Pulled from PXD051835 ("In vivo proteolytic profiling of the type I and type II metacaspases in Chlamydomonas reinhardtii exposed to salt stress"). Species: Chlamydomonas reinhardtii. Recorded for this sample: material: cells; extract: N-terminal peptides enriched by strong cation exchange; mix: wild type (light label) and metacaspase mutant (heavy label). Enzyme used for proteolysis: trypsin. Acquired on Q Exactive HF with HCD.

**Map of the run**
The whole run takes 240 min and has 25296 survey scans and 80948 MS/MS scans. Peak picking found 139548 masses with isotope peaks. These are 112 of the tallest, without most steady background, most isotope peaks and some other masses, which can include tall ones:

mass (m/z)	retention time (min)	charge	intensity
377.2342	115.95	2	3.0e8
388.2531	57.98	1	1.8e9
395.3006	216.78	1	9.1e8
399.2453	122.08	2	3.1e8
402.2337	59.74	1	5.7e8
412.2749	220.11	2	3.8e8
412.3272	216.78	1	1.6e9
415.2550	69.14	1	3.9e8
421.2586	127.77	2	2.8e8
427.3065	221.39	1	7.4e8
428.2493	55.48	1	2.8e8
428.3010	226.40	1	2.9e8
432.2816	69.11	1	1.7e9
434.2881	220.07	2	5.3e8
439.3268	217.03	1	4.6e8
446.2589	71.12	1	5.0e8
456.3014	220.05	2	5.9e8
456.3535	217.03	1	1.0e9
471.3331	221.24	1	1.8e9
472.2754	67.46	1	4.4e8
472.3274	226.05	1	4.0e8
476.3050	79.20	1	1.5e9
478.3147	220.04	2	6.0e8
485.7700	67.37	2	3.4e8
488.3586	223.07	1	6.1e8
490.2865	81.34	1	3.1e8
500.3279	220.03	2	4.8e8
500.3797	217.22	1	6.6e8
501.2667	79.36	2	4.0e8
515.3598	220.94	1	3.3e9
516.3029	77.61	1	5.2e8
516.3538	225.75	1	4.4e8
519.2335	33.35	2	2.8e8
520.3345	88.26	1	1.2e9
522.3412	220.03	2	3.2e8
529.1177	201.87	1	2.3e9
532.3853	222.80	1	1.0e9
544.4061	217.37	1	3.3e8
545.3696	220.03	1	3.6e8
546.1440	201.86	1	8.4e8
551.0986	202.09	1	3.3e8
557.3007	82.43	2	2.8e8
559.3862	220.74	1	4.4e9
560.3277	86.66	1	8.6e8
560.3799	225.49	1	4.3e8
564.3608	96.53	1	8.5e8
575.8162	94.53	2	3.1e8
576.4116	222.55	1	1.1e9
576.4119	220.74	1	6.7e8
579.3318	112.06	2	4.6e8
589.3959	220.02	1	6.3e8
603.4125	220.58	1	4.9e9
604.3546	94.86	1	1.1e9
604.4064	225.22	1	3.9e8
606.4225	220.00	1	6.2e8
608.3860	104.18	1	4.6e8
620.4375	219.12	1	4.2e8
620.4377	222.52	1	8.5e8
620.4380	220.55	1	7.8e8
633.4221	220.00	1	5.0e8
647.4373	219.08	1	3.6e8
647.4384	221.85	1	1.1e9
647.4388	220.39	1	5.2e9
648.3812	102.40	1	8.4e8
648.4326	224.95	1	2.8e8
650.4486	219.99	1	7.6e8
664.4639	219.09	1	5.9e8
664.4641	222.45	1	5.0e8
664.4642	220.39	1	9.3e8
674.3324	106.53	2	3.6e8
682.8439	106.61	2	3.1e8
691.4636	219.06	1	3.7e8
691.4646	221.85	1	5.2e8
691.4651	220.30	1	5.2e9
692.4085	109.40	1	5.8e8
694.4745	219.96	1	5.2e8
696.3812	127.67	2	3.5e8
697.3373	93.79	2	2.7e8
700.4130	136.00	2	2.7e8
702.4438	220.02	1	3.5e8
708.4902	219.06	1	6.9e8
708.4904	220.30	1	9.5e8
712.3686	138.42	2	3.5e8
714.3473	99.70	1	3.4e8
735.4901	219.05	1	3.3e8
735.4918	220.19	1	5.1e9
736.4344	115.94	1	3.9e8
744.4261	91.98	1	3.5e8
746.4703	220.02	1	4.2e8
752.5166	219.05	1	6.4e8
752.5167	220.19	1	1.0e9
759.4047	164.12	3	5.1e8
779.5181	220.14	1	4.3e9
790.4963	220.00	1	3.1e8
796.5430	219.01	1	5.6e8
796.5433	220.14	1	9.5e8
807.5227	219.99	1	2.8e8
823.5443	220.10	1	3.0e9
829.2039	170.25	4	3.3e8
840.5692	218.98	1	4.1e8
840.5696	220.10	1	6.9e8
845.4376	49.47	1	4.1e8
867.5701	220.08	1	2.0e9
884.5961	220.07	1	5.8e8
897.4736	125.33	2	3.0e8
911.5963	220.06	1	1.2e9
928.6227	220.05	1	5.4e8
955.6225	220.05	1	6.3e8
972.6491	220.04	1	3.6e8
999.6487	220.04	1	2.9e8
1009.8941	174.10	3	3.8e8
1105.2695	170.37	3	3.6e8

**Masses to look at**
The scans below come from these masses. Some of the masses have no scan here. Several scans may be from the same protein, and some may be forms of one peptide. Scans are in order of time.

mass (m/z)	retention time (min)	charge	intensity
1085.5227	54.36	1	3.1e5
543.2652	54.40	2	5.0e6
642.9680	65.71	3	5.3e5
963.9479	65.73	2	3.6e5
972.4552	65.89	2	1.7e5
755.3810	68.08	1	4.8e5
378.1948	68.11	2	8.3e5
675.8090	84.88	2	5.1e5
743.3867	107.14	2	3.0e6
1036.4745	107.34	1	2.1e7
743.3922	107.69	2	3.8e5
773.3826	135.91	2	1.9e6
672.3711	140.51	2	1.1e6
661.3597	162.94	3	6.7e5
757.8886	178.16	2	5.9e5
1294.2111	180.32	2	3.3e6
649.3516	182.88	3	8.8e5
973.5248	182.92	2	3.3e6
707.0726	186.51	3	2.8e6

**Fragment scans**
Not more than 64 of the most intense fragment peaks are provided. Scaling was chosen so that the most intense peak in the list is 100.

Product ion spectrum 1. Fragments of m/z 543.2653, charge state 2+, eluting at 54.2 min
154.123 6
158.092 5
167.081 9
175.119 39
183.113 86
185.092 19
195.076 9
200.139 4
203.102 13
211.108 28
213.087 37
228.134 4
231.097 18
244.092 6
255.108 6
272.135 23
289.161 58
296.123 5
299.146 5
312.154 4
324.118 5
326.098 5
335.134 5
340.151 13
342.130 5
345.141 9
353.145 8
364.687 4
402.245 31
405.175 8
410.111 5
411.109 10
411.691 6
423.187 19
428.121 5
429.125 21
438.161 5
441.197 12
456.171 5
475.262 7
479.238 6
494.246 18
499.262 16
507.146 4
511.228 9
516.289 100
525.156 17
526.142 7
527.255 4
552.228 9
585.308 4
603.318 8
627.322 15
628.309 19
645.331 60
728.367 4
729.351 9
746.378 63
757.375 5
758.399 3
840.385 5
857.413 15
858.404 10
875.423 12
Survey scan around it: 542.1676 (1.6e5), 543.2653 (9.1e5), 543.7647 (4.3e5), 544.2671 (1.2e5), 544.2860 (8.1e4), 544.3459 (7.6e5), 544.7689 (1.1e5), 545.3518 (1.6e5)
Assigned peaks:
mz,ion
175.119,y1
289.161,y2
402.245,y3
516.289,y4
645.331,y5
746.378,y6
875.423,y7
211.108,b2
340.151,b3
441.197,b4
158.092,y1-NH3
272.135,y2-NH3
499.262,y4-NH3
627.322,y5-H2O
628.309,y5-NH3
728.367,y6-H2O
729.351,y6-NH3
364.687,y6-H2O 2+
857.413,y7-H2O
479.238,y8-NH3 2+
423.187,b4-H2O
552.228,b5-H2O
183.113,a2
312.154,a3
200.139,int(NI-CO)
203.102,int(ET-CO)
213.087,int(ET-H2O)
228.134,int(NI)
231.097,int(ET)
244.092,int(EN)
345.141,int(TEN)
Call: (-17.03)-QVETENINR
Posterior probability: 0.99
Not ruled out: none close
From: Coiled-coil domain-containing protein (CHLRE_14g629500v5, A0A2K3CYL1)

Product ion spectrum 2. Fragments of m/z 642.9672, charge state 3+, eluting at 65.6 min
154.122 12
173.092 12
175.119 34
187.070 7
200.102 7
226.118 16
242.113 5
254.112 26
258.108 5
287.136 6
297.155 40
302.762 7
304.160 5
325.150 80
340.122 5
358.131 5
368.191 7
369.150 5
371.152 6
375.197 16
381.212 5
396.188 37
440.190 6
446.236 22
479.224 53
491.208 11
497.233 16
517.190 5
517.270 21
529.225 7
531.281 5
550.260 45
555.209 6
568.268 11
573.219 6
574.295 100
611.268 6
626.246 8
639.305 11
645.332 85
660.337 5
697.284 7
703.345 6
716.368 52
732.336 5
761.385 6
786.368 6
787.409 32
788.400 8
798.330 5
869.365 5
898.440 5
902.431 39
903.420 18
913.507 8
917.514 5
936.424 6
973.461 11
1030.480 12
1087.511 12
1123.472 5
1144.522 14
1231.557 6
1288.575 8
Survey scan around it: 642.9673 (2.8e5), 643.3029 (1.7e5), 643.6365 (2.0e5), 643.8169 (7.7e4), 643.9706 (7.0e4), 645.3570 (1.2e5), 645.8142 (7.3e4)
Assigned peaks:
mz,ion
175.119,y1
304.160,y2
375.197,y3
446.236,y4
517.270,y5
574.295,y6
645.332,y7
716.368,y8
787.409,y9
902.431,y10
973.461,y11
1030.480,y12
1087.511,y13
1144.522,y14
1231.557,y15
1288.575,y16
254.112,b3
325.150,b4
396.188,b5
497.233,b6
568.268,b7
639.305,b8
287.136,y2-NH3
479.224,b6-H2O
550.260,b7-H2O
936.424,b13-H2O
1123.472,b15-NH3
226.118,a3
297.155,a4
368.191,a5
173.092,int(AT)
187.070,int(AD)
200.102,int(AAG)
258.108,int(ADA)
Call: (-17.03)-QAAAATAAGSGGGADAAAGAAAER
Posterior probability: 0.99
Not ruled out: none close
From: 3-oxo-5-alpha-steroid 4-dehydrogenase C-terminal domain-containing protein (CHLRE_14g627950v5, A0A2K3CYJ0)

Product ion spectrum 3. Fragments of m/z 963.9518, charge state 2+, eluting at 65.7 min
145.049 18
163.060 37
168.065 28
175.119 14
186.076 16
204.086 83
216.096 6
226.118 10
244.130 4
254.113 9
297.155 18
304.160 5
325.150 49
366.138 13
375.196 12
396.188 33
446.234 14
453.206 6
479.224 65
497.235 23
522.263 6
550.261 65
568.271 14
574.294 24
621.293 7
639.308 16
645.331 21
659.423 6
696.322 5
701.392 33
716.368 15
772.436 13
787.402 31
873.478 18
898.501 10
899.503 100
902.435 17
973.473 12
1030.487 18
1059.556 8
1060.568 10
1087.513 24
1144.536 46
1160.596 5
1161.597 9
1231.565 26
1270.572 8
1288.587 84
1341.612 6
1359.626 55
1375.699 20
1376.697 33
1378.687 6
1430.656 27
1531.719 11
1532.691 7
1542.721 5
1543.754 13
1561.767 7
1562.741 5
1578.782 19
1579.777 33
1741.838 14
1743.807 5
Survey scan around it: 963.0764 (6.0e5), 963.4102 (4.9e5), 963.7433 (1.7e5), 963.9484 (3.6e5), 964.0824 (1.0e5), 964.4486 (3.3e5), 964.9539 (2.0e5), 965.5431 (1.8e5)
Same neutral mass as scan 2, in a different charge state and at about the same time. Shared peaks include that scan's y9, y10, y11, y12, y13, y14, y15 and y16.
Assigned peaks:
mz,ion
175.119,y1
304.160,y2
375.196,y3
446.234,y4
574.294,y6
645.331,y7
716.368,y8
787.402,y9
902.435,y10
973.473,y11
1030.487,y12
1087.513,y13
1144.536,y14
1231.565,y15
1288.587,y16
1359.626,y17
1430.656,y18
1531.719,y19
254.113,b3
325.150,b4
396.188,b5
497.235,b6
568.271,b7
639.308,b8
696.322,b9
1270.572,y16-H2O
1341.612,y17-H2O
479.224,b6-H2O
550.261,b7-H2O
621.293,b8-H2O
226.118,a3
297.155,a4
216.096,int(AGS)
244.130,int(AAT)
Call: (-17.03)-QAAAATAAGSGGGADAAAGAAAER
Posterior probability: 0.99
Not ruled out: none close
From: 3-oxo-5-alpha-steroid 4-dehydrogenase C-terminal domain-containing protein (CHLRE_14g627950v5, A0A2K3CYJ0)

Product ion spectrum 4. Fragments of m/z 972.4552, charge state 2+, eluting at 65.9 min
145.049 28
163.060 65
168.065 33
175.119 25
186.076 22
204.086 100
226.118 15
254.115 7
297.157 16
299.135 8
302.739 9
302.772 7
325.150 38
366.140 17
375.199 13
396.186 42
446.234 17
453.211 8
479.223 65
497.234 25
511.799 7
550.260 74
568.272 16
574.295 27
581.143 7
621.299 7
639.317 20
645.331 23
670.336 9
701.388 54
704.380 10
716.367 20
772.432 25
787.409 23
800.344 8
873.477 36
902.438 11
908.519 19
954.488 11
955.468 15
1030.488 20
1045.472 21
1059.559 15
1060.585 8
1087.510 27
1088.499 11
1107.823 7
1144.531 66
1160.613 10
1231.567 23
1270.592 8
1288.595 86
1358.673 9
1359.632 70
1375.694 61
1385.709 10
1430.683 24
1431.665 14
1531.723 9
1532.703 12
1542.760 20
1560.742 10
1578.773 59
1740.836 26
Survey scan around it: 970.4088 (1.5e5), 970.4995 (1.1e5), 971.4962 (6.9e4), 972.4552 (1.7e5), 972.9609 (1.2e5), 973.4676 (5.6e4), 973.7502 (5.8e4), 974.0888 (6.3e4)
Against scan 3, the neutral mass is about 17.01 Da heavier. The peaks in common include that scan's y12, y13, y14, y15, y16, y17, y18 and y19.
Assigned peaks:
mz,ion
175.119,y1
375.199,y3
446.234,y4
574.295,y6
645.331,y7
716.367,y8
787.409,y9
902.438,y10
1030.488,y12
1087.510,y13
1144.531,y14
1231.567,y15
1288.595,y16
1359.632,y17
1430.683,y18
1531.723,y19
955.468,y11-H2O
1270.592,y16-H2O
254.115,b3-NH3
325.150,b4-NH3
396.186,b5-NH3
497.234,b6-NH3
568.272,b7-NH3
639.317,b8-NH3
Call: QAAAATAAGSGGGADAAAGAAAER
Posterior probability: 0.99
Not ruled out: none close
From: 3-oxo-5-alpha-steroid 4-dehydrogenase C-terminal domain-containing protein (CHLRE_14g627950v5, A0A2K3CYJ0)

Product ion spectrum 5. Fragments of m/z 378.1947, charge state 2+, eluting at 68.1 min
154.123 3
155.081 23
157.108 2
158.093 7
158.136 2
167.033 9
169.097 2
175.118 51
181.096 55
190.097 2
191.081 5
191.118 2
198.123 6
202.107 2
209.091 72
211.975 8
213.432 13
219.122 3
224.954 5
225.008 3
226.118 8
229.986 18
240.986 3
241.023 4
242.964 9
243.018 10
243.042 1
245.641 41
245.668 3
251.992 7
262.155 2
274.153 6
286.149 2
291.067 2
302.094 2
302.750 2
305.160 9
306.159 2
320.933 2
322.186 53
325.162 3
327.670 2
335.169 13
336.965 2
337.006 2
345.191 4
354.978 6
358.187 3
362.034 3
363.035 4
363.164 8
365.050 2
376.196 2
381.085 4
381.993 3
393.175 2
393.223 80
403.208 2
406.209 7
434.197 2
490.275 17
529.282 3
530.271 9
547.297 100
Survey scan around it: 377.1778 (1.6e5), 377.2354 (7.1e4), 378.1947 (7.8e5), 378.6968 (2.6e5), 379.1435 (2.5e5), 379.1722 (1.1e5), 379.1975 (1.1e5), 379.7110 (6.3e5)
Assigned peaks:
mz,ion
175.118,y1
322.186,y2
393.223,y3
490.275,y4
245.641,y4 2+
547.297,y5
274.153,y5 2+
209.091,b2
363.164,b4
434.197,b5
157.108,y1-H2O
158.093,y1-NH3
305.160,y2-NH3
376.196,y3-NH3
530.271,y5-NH3
191.081,b2-H2O
181.096,a2
335.169,a4
406.209,a5
155.081,int(PG)
169.097,int(PA)
226.118,int(GPA)
Call: (-17.03)-QPGPAFR
Posterior probability: 0.98
Not ruled out: none close
From: Ubiquinol oxidase (AOX1, O65000)

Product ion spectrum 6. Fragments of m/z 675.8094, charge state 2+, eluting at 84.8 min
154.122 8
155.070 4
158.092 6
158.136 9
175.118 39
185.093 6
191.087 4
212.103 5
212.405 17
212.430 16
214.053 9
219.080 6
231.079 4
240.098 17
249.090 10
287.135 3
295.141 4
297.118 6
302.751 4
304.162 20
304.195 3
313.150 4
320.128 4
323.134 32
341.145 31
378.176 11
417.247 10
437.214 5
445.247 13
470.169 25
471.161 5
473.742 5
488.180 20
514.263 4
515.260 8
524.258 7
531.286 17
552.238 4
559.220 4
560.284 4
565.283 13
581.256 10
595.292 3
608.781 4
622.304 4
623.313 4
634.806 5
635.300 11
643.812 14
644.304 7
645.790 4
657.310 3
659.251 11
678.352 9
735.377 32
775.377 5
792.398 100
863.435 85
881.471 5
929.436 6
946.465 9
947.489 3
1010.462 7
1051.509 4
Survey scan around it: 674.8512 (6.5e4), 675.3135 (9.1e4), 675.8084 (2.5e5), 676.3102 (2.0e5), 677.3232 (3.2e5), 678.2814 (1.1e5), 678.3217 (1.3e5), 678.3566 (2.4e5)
Assigned peaks:
mz,ion
175.118,y1
304.162,y2
417.247,y3
531.286,y4
678.352,y5
735.377,y6
792.398,y7
863.435,y8
1010.462,y9
240.098,b2
341.145,b3
488.180,b4
559.220,b5
158.092,y1-NH3
287.135,y2-NH3
514.263,y4-NH3
775.377,y7-NH3
323.134,b3-H2O
470.169,b4-H2O
552.238,b6-CH4SO
212.103,a2
313.150,a3
643.812,parent-CH4SO 2+
219.080,int(M(+15.99)A)
231.079,int(TM(+15.99)-H2O)
249.090,int(TM(+15.99))
320.128,int(TM(+15.99)A)
Call: (-17.03)-QQTM(+15.99)AGGFNIER
Posterior probability: 0.99
Not ruled out: none close
From: Cilia- and flagella-associated protein 91 (CFAP91, A8IH47)

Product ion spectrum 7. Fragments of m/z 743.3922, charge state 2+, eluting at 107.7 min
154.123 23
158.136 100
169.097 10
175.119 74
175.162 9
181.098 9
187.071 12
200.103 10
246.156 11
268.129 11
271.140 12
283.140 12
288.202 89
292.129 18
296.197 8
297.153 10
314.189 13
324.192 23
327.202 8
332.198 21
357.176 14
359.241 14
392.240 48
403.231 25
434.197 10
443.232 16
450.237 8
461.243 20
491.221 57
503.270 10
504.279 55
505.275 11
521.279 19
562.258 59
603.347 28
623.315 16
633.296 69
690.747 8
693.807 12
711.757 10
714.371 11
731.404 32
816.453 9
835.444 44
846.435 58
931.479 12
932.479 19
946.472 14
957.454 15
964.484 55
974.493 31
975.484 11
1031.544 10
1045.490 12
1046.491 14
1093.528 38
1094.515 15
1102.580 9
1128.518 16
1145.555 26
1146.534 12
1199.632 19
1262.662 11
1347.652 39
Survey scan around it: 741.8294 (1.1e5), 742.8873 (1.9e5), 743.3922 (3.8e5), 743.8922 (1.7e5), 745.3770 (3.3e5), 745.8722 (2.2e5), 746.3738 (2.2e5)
Assigned peaks:
mz,ion
175.119,y1
288.202,y2
403.231,y3
504.279,y4
603.347,y5
731.404,y6
846.435,y7
974.493,y8
1145.555,y10
324.192,b3-NH3
623.315,b6-NH3
964.484,b9-H2O
271.140,int(VGN)
Call: QLVGNQDQVTDLR
Posterior probability: 0.99
Not ruled out: none close
From: U3 small nucleolar RNA-associated protein 13 C-terminal domain-containing protein (CHLRE_07g344050v5, A0A2K3DKU8)

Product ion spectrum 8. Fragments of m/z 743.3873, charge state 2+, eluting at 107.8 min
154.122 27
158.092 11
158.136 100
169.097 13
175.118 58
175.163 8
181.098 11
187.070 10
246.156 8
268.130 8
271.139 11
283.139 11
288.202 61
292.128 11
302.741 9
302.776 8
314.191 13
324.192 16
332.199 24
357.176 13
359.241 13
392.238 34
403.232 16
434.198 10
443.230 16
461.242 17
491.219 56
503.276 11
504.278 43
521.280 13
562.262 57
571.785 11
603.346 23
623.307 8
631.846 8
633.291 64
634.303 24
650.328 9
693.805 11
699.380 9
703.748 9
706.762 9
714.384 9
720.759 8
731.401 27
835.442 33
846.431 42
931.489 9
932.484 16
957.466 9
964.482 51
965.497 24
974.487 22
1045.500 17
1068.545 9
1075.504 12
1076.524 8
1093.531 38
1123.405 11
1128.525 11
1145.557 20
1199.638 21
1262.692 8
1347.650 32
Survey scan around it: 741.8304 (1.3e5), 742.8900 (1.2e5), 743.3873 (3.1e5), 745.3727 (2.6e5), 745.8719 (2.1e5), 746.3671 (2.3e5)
The same precursor as scan 7 and at about the same time. The peaks in common include that scan's y2, y3, y4, y5, y6, y7, y8 and y10.
Assigned peaks:
mz,ion
175.118,y1
288.202,y2
403.232,y3
504.278,y4
603.346,y5
731.401,y6
846.431,y7
974.487,y8
1145.557,y10
158.092,y1-NH3
714.384,y6-NH3
957.466,y8-NH3
1128.525,y10-NH3
324.192,b3-NH3
623.307,b6-NH3
964.482,b9-H2O
271.139,int(VGN)
Call: QLVGNQDQVTDLR
Posterior probability: 0.99
Not ruled out: none close
From: U3 small nucleolar RNA-associated protein 13 C-terminal domain-containing protein (CHLRE_07g344050v5, A0A2K3DKU8)

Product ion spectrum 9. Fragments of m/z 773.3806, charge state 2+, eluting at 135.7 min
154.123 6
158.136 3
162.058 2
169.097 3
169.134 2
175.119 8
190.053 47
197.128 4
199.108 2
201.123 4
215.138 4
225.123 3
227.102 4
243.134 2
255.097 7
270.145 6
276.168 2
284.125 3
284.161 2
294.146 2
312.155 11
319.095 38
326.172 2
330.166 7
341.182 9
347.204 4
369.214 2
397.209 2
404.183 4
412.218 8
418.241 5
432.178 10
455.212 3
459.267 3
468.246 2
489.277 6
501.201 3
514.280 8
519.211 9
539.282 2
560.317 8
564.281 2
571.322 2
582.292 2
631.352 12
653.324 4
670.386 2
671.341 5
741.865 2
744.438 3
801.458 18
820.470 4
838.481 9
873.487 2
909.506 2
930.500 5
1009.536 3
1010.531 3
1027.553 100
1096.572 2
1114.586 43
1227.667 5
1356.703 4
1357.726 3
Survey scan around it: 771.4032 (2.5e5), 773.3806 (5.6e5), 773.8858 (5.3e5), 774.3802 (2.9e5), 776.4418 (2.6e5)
Assigned peaks:
mz,ion
175.119,y1
276.168,y2
347.204,y3
418.241,y4
489.277,y5
560.317,y6
631.352,y7
744.438,y8
801.458,y9
930.500,y10
1027.553,y11
514.280,y11 2+
1114.586,y12
1227.667,y13
1356.703,y14
190.053,b1
319.095,b2
432.178,b3
519.211,b4
1009.536,y11-H2O
1010.531,y11-NH3
1096.572,y12-H2O
255.097,b2-CH4SO
455.212,b4-CH4SO
501.201,b4-H2O
162.058,a1
404.183,a3
199.108,int(PE-CO)
201.123,int(LS)
215.138,int(EL-CO)
225.123,int(EL-H2O)
227.102,int(PE)
243.134,int(EL)
284.125,int(PEG)
312.155,int(ELS-H2O)
330.166,int(ELS)
397.209,int(PEGL)
468.246,int(PEGLA)
539.282,int(PEGLAA)
Call: (+42.01)-M(+15.99)ELSPEGLAAAAATR
Posterior probability: 0.99
Not ruled out: none close
From: Uncharacterized protein (CHLRE_06g289950v5, A0A2K3DQ74)

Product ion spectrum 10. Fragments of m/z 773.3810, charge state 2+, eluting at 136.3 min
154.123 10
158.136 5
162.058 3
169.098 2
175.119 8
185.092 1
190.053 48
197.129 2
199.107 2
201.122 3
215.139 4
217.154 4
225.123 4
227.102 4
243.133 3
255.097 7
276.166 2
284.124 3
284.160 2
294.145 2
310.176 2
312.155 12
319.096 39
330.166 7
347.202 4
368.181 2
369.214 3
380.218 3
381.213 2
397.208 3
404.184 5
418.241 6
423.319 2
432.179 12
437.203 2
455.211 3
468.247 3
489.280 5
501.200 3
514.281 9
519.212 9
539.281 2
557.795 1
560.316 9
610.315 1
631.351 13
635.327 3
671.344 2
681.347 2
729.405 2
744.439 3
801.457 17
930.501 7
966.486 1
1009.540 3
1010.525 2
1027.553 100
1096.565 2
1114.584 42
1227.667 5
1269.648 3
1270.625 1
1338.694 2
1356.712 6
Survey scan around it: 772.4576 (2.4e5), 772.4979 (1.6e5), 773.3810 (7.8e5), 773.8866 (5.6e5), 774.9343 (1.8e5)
Same precursor as scan 9. Shared peaks include that scan's y8, y9, y10, y11, y11 2+, y12, y13 and y14.
Assigned peaks:
mz,ion
175.119,y1
276.166,y2
347.202,y3
418.241,y4
489.280,y5
560.316,y6
631.351,y7
744.439,y8
801.457,y9
930.501,y10
1027.553,y11
514.281,y11 2+
1114.584,y12
557.795,y12 2+
1227.667,y13
1356.712,y14
190.053,b1
319.096,b2
432.179,b3
519.212,b4
1009.540,y11-H2O
1010.525,y11-NH3
1096.565,y12-H2O
1338.694,y14-H2O
255.097,b2-CH4SO
368.181,b3-CH4SO
455.211,b4-CH4SO
501.200,b4-H2O
162.058,a1
404.184,a3
185.092,int(SP)
199.107,int(PE-CO)
201.122,int(LS)
215.139,int(EL-CO)
225.123,int(EL-H2O)
227.102,int(PE)
243.133,int(EL)
284.124,int(PEG)
312.155,int(ELS-H2O)
330.166,int(ELS)
397.208,int(PEGL)
468.247,int(PEGLA)
539.281,int(PEGLAA)
Call: (+42.01)-M(+15.99)ELSPEGLAAAAATR
Posterior probability: 0.99
Not ruled out: none close
From: Uncharacterized protein (CHLRE_06g289950v5, A0A2K3DQ74)

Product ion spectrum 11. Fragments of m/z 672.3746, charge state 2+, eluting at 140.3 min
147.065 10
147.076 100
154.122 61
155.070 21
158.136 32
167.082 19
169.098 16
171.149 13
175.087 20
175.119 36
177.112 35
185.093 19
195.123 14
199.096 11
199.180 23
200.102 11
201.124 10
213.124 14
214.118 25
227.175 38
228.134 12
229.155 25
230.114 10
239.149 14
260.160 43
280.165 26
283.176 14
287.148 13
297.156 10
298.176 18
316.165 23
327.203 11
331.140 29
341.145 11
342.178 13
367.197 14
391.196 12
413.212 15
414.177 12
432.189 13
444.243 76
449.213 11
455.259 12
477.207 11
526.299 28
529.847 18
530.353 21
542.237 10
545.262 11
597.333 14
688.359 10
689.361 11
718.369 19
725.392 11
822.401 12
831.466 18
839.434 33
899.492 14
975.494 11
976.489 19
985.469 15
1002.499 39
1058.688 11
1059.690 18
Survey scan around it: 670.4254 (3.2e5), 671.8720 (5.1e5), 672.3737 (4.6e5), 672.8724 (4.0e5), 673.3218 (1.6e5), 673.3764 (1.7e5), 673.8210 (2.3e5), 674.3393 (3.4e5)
Assigned peaks:
mz,ion
229.155,y2
214.118,b3
342.178,b5
413.212,b6
526.299,b7
597.333,b8
725.392,b9
839.434,b10
1002.499,b11
822.401,b10-NH3
985.469,b11-NH3
Call: AAAAGALAQNYIIP
Posterior probability: 0.95
Not ruled out: none close
From: Methyltransferase FkbM domain-containing protein (CHLRE_12g488550v5, A0A2K3D290)

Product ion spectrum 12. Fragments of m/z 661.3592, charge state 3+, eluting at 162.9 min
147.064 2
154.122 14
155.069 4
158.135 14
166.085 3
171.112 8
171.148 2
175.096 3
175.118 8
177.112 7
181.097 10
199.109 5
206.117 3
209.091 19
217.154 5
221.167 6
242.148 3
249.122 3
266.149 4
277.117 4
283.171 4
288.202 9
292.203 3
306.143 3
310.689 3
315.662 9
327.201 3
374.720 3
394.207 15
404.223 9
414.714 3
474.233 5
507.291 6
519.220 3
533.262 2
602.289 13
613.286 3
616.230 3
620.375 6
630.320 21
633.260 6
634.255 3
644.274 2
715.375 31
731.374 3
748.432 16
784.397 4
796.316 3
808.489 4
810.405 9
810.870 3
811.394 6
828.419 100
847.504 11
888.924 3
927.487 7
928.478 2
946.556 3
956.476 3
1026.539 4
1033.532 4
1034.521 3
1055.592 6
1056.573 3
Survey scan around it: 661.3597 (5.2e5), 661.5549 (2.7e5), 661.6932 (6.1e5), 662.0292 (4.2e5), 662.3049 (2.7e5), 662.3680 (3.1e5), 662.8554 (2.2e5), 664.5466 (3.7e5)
Assigned peaks:
mz,ion
175.118,y1
404.223,y4
533.262,y5
630.320,y6
315.662,y6 2+
731.374,y7
828.419,y8
414.714,y8 2+
927.487,y9
1026.539,y10
209.091,b2
306.143,b3
474.233,b5
602.289,b6
715.375,b7
1055.592,b10
613.286,y6-NH3
810.405,y8-H2O
811.394,y8-NH3
181.097,a2
242.148,int(QL)
266.149,int(PPA)
327.201,int(QVV)
394.207,int(PPAQ)
507.291,int(PPAQL)
620.375,int(PPAQLL)
Call: (-17.03)-QPPPAQLLQVVPTPEGATR
Posterior probability: 0.99
Not ruled out: none close
From: type II protein arginine methyltransferase (CHLRE_13g584700v5, A0A2K3D0M3)

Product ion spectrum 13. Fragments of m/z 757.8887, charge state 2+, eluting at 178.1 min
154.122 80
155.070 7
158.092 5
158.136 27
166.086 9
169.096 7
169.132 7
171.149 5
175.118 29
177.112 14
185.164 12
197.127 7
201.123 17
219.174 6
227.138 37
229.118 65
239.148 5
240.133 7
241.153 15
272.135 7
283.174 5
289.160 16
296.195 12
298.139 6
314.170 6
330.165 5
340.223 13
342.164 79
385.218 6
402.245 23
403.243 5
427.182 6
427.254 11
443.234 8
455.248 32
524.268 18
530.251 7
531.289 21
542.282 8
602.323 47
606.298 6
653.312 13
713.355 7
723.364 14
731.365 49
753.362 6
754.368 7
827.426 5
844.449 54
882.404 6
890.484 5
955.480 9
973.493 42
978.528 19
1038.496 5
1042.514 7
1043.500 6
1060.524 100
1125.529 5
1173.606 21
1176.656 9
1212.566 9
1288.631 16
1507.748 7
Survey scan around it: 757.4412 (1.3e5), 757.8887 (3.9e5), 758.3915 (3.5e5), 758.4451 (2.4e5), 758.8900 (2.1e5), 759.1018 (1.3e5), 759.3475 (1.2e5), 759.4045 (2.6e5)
Assigned peaks:
mz,ion
175.118,y1
289.160,y2
402.245,y3
531.289,y4
602.323,y5
731.365,y6
844.449,y7
973.493,y8
1060.524,y9
1173.606,y10
1288.631,y11
227.138,b2
342.164,b3
455.248,b4
542.282,b5
158.092,y1-NH3
272.135,y2-NH3
385.218,y3-NH3
713.355,y6-H2O
827.426,y7-NH3
955.480,y8-H2O
1042.514,y9-H2O
1043.500,y9-NH3
524.268,b5-H2O
653.312,b6-H2O
314.170,a3
427.254,a4
201.123,int(LS)
229.118,int(LD)
330.165,int(LSE)
Call: (+42.01)-ALDLSELEAELNR
Posterior probability: 0.99
Not ruled out: none close
From: Kinetochore protein SPC25 (CHLRE_16g658600v5, A0A2K3CTF3)

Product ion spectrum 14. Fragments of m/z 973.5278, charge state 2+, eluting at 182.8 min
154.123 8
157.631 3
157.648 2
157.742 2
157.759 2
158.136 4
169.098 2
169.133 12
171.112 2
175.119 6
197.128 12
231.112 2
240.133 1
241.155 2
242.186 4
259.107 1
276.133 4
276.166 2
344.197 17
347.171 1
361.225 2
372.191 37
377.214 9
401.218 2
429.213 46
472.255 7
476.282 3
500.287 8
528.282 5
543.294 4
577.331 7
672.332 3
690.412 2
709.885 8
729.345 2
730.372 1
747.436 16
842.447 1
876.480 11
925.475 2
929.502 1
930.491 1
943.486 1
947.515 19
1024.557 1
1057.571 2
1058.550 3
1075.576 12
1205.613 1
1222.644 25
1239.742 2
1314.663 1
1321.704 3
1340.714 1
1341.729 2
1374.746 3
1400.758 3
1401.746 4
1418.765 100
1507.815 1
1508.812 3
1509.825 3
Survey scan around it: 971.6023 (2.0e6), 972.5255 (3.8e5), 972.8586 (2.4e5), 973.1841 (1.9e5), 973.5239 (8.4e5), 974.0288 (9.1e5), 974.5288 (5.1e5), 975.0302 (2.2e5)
Assigned peaks:
mz,ion
175.119,y1
276.166,y2
377.214,y3
476.282,y4
577.331,y5
690.412,y6
747.436,y7
876.480,y8
947.515,y9
1075.576,y10
1222.644,y11
1321.704,y12
1418.765,y13
709.885,y13 2+
259.107,b2
372.191,b3
429.213,b4
528.282,b5
929.502,y9-H2O
930.491,y9-NH3
1057.571,y10-H2O
1058.550,y10-NH3
1205.613,y11-NH3
1400.758,y13-H2O
1401.746,y13-NH3
231.112,a2
344.197,a3
401.218,a4
500.287,a5
169.133,int(VP-CO)
171.112,int(IG)
197.128,int(VP)
276.133,int(FQ)
347.171,int(FQA)
472.255,int(PVFQ)
543.294,int(PVFQA)
672.332,int(PVFQAE)
Call: (-17.03)-QFIGVPVFQAEGLTVTTR
Posterior probability: 0.99
Not ruled out: none close
From: Uncharacterized protein (CHLRE_14g625750v5, A0A2K3CYB4)

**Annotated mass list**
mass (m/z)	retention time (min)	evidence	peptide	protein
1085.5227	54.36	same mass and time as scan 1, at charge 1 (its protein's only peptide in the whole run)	(-17.03)-QVETENINR	Coiled-coil domain-containing protein (A0A2K3CYL1) (rests on one peptide)
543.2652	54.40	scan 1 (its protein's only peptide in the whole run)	(-17.03)-QVETENINR	Coiled-coil domain-containing protein (A0A2K3CYL1) (rests on one peptide)
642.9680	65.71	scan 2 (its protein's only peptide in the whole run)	(-17.03)-QAAAATAAGSGGGADAAAGAAAER	3-oxo-5-alpha-steroid 4-dehydrogenase C-terminal domain-containing protein (A0A2K3CYJ0) (rests on one peptide)
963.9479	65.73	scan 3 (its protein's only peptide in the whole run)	(-17.03)-QAAAATAAGSGGGADAAAGAAAER	3-oxo-5-alpha-steroid 4-dehydrogenase C-terminal domain-containing protein (A0A2K3CYJ0) (rests on one peptide)
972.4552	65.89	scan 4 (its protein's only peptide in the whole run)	QAAAATAAGSGGGADAAAGAAAER	3-oxo-5-alpha-steroid 4-dehydrogenase C-terminal domain-containing protein (A0A2K3CYJ0) (rests on one peptide)
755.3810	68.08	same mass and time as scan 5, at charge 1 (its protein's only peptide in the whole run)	(-17.03)-QPGPAFR	AOX1 (rests on one peptide)
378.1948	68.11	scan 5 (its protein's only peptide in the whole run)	(-17.03)-QPGPAFR	AOX1 (rests on one peptide)
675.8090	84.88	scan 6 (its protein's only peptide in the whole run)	(-17.03)-QQTM(+15.99)AGGFNIER	CFAP91 (rests on one peptide)
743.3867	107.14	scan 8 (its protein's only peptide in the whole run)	QLVGNQDQVTDLR	U3 small nucleolar RNA-associated protein 13 C-terminal domain-containing protein (A0A2K3DKU8) (rests on one peptide)
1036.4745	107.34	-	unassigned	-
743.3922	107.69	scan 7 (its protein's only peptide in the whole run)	QLVGNQDQVTDLR	U3 small nucleolar RNA-associated protein 13 C-terminal domain-containing protein (A0A2K3DKU8) (rests on one peptide)
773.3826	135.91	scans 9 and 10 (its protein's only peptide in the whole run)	(+42.01)-M(+15.99)ELSPEGLAAAAATR	Uncharacterized protein (A0A2K3DQ74) (rests on one peptide)
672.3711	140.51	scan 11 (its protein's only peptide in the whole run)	AAAAGALAQNYIIP	Methyltransferase FkbM domain-containing protein (A0A2K3D290) (rests on one peptide)
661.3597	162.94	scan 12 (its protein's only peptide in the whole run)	(-17.03)-QPPPAQLLQVVPTPEGATR	type II protein arginine methyltransferase (A0A2K3D0M3) (rests on one peptide)
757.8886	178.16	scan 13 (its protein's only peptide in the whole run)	(+42.01)-ALDLSELEAELNR	Kinetochore protein SPC25 (A0A2K3CTF3) (rests on one peptide)
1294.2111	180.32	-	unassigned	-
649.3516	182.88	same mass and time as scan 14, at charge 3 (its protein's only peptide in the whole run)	(-17.03)-QFIGVPVFQAEGLTVTTR	Uncharacterized protein (A0A2K3CYB4) (rests on one peptide)
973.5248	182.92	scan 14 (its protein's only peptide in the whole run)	(-17.03)-QFIGVPVFQAEGLTVTTR	Uncharacterized protein (A0A2K3CYB4) (rests on one peptide)
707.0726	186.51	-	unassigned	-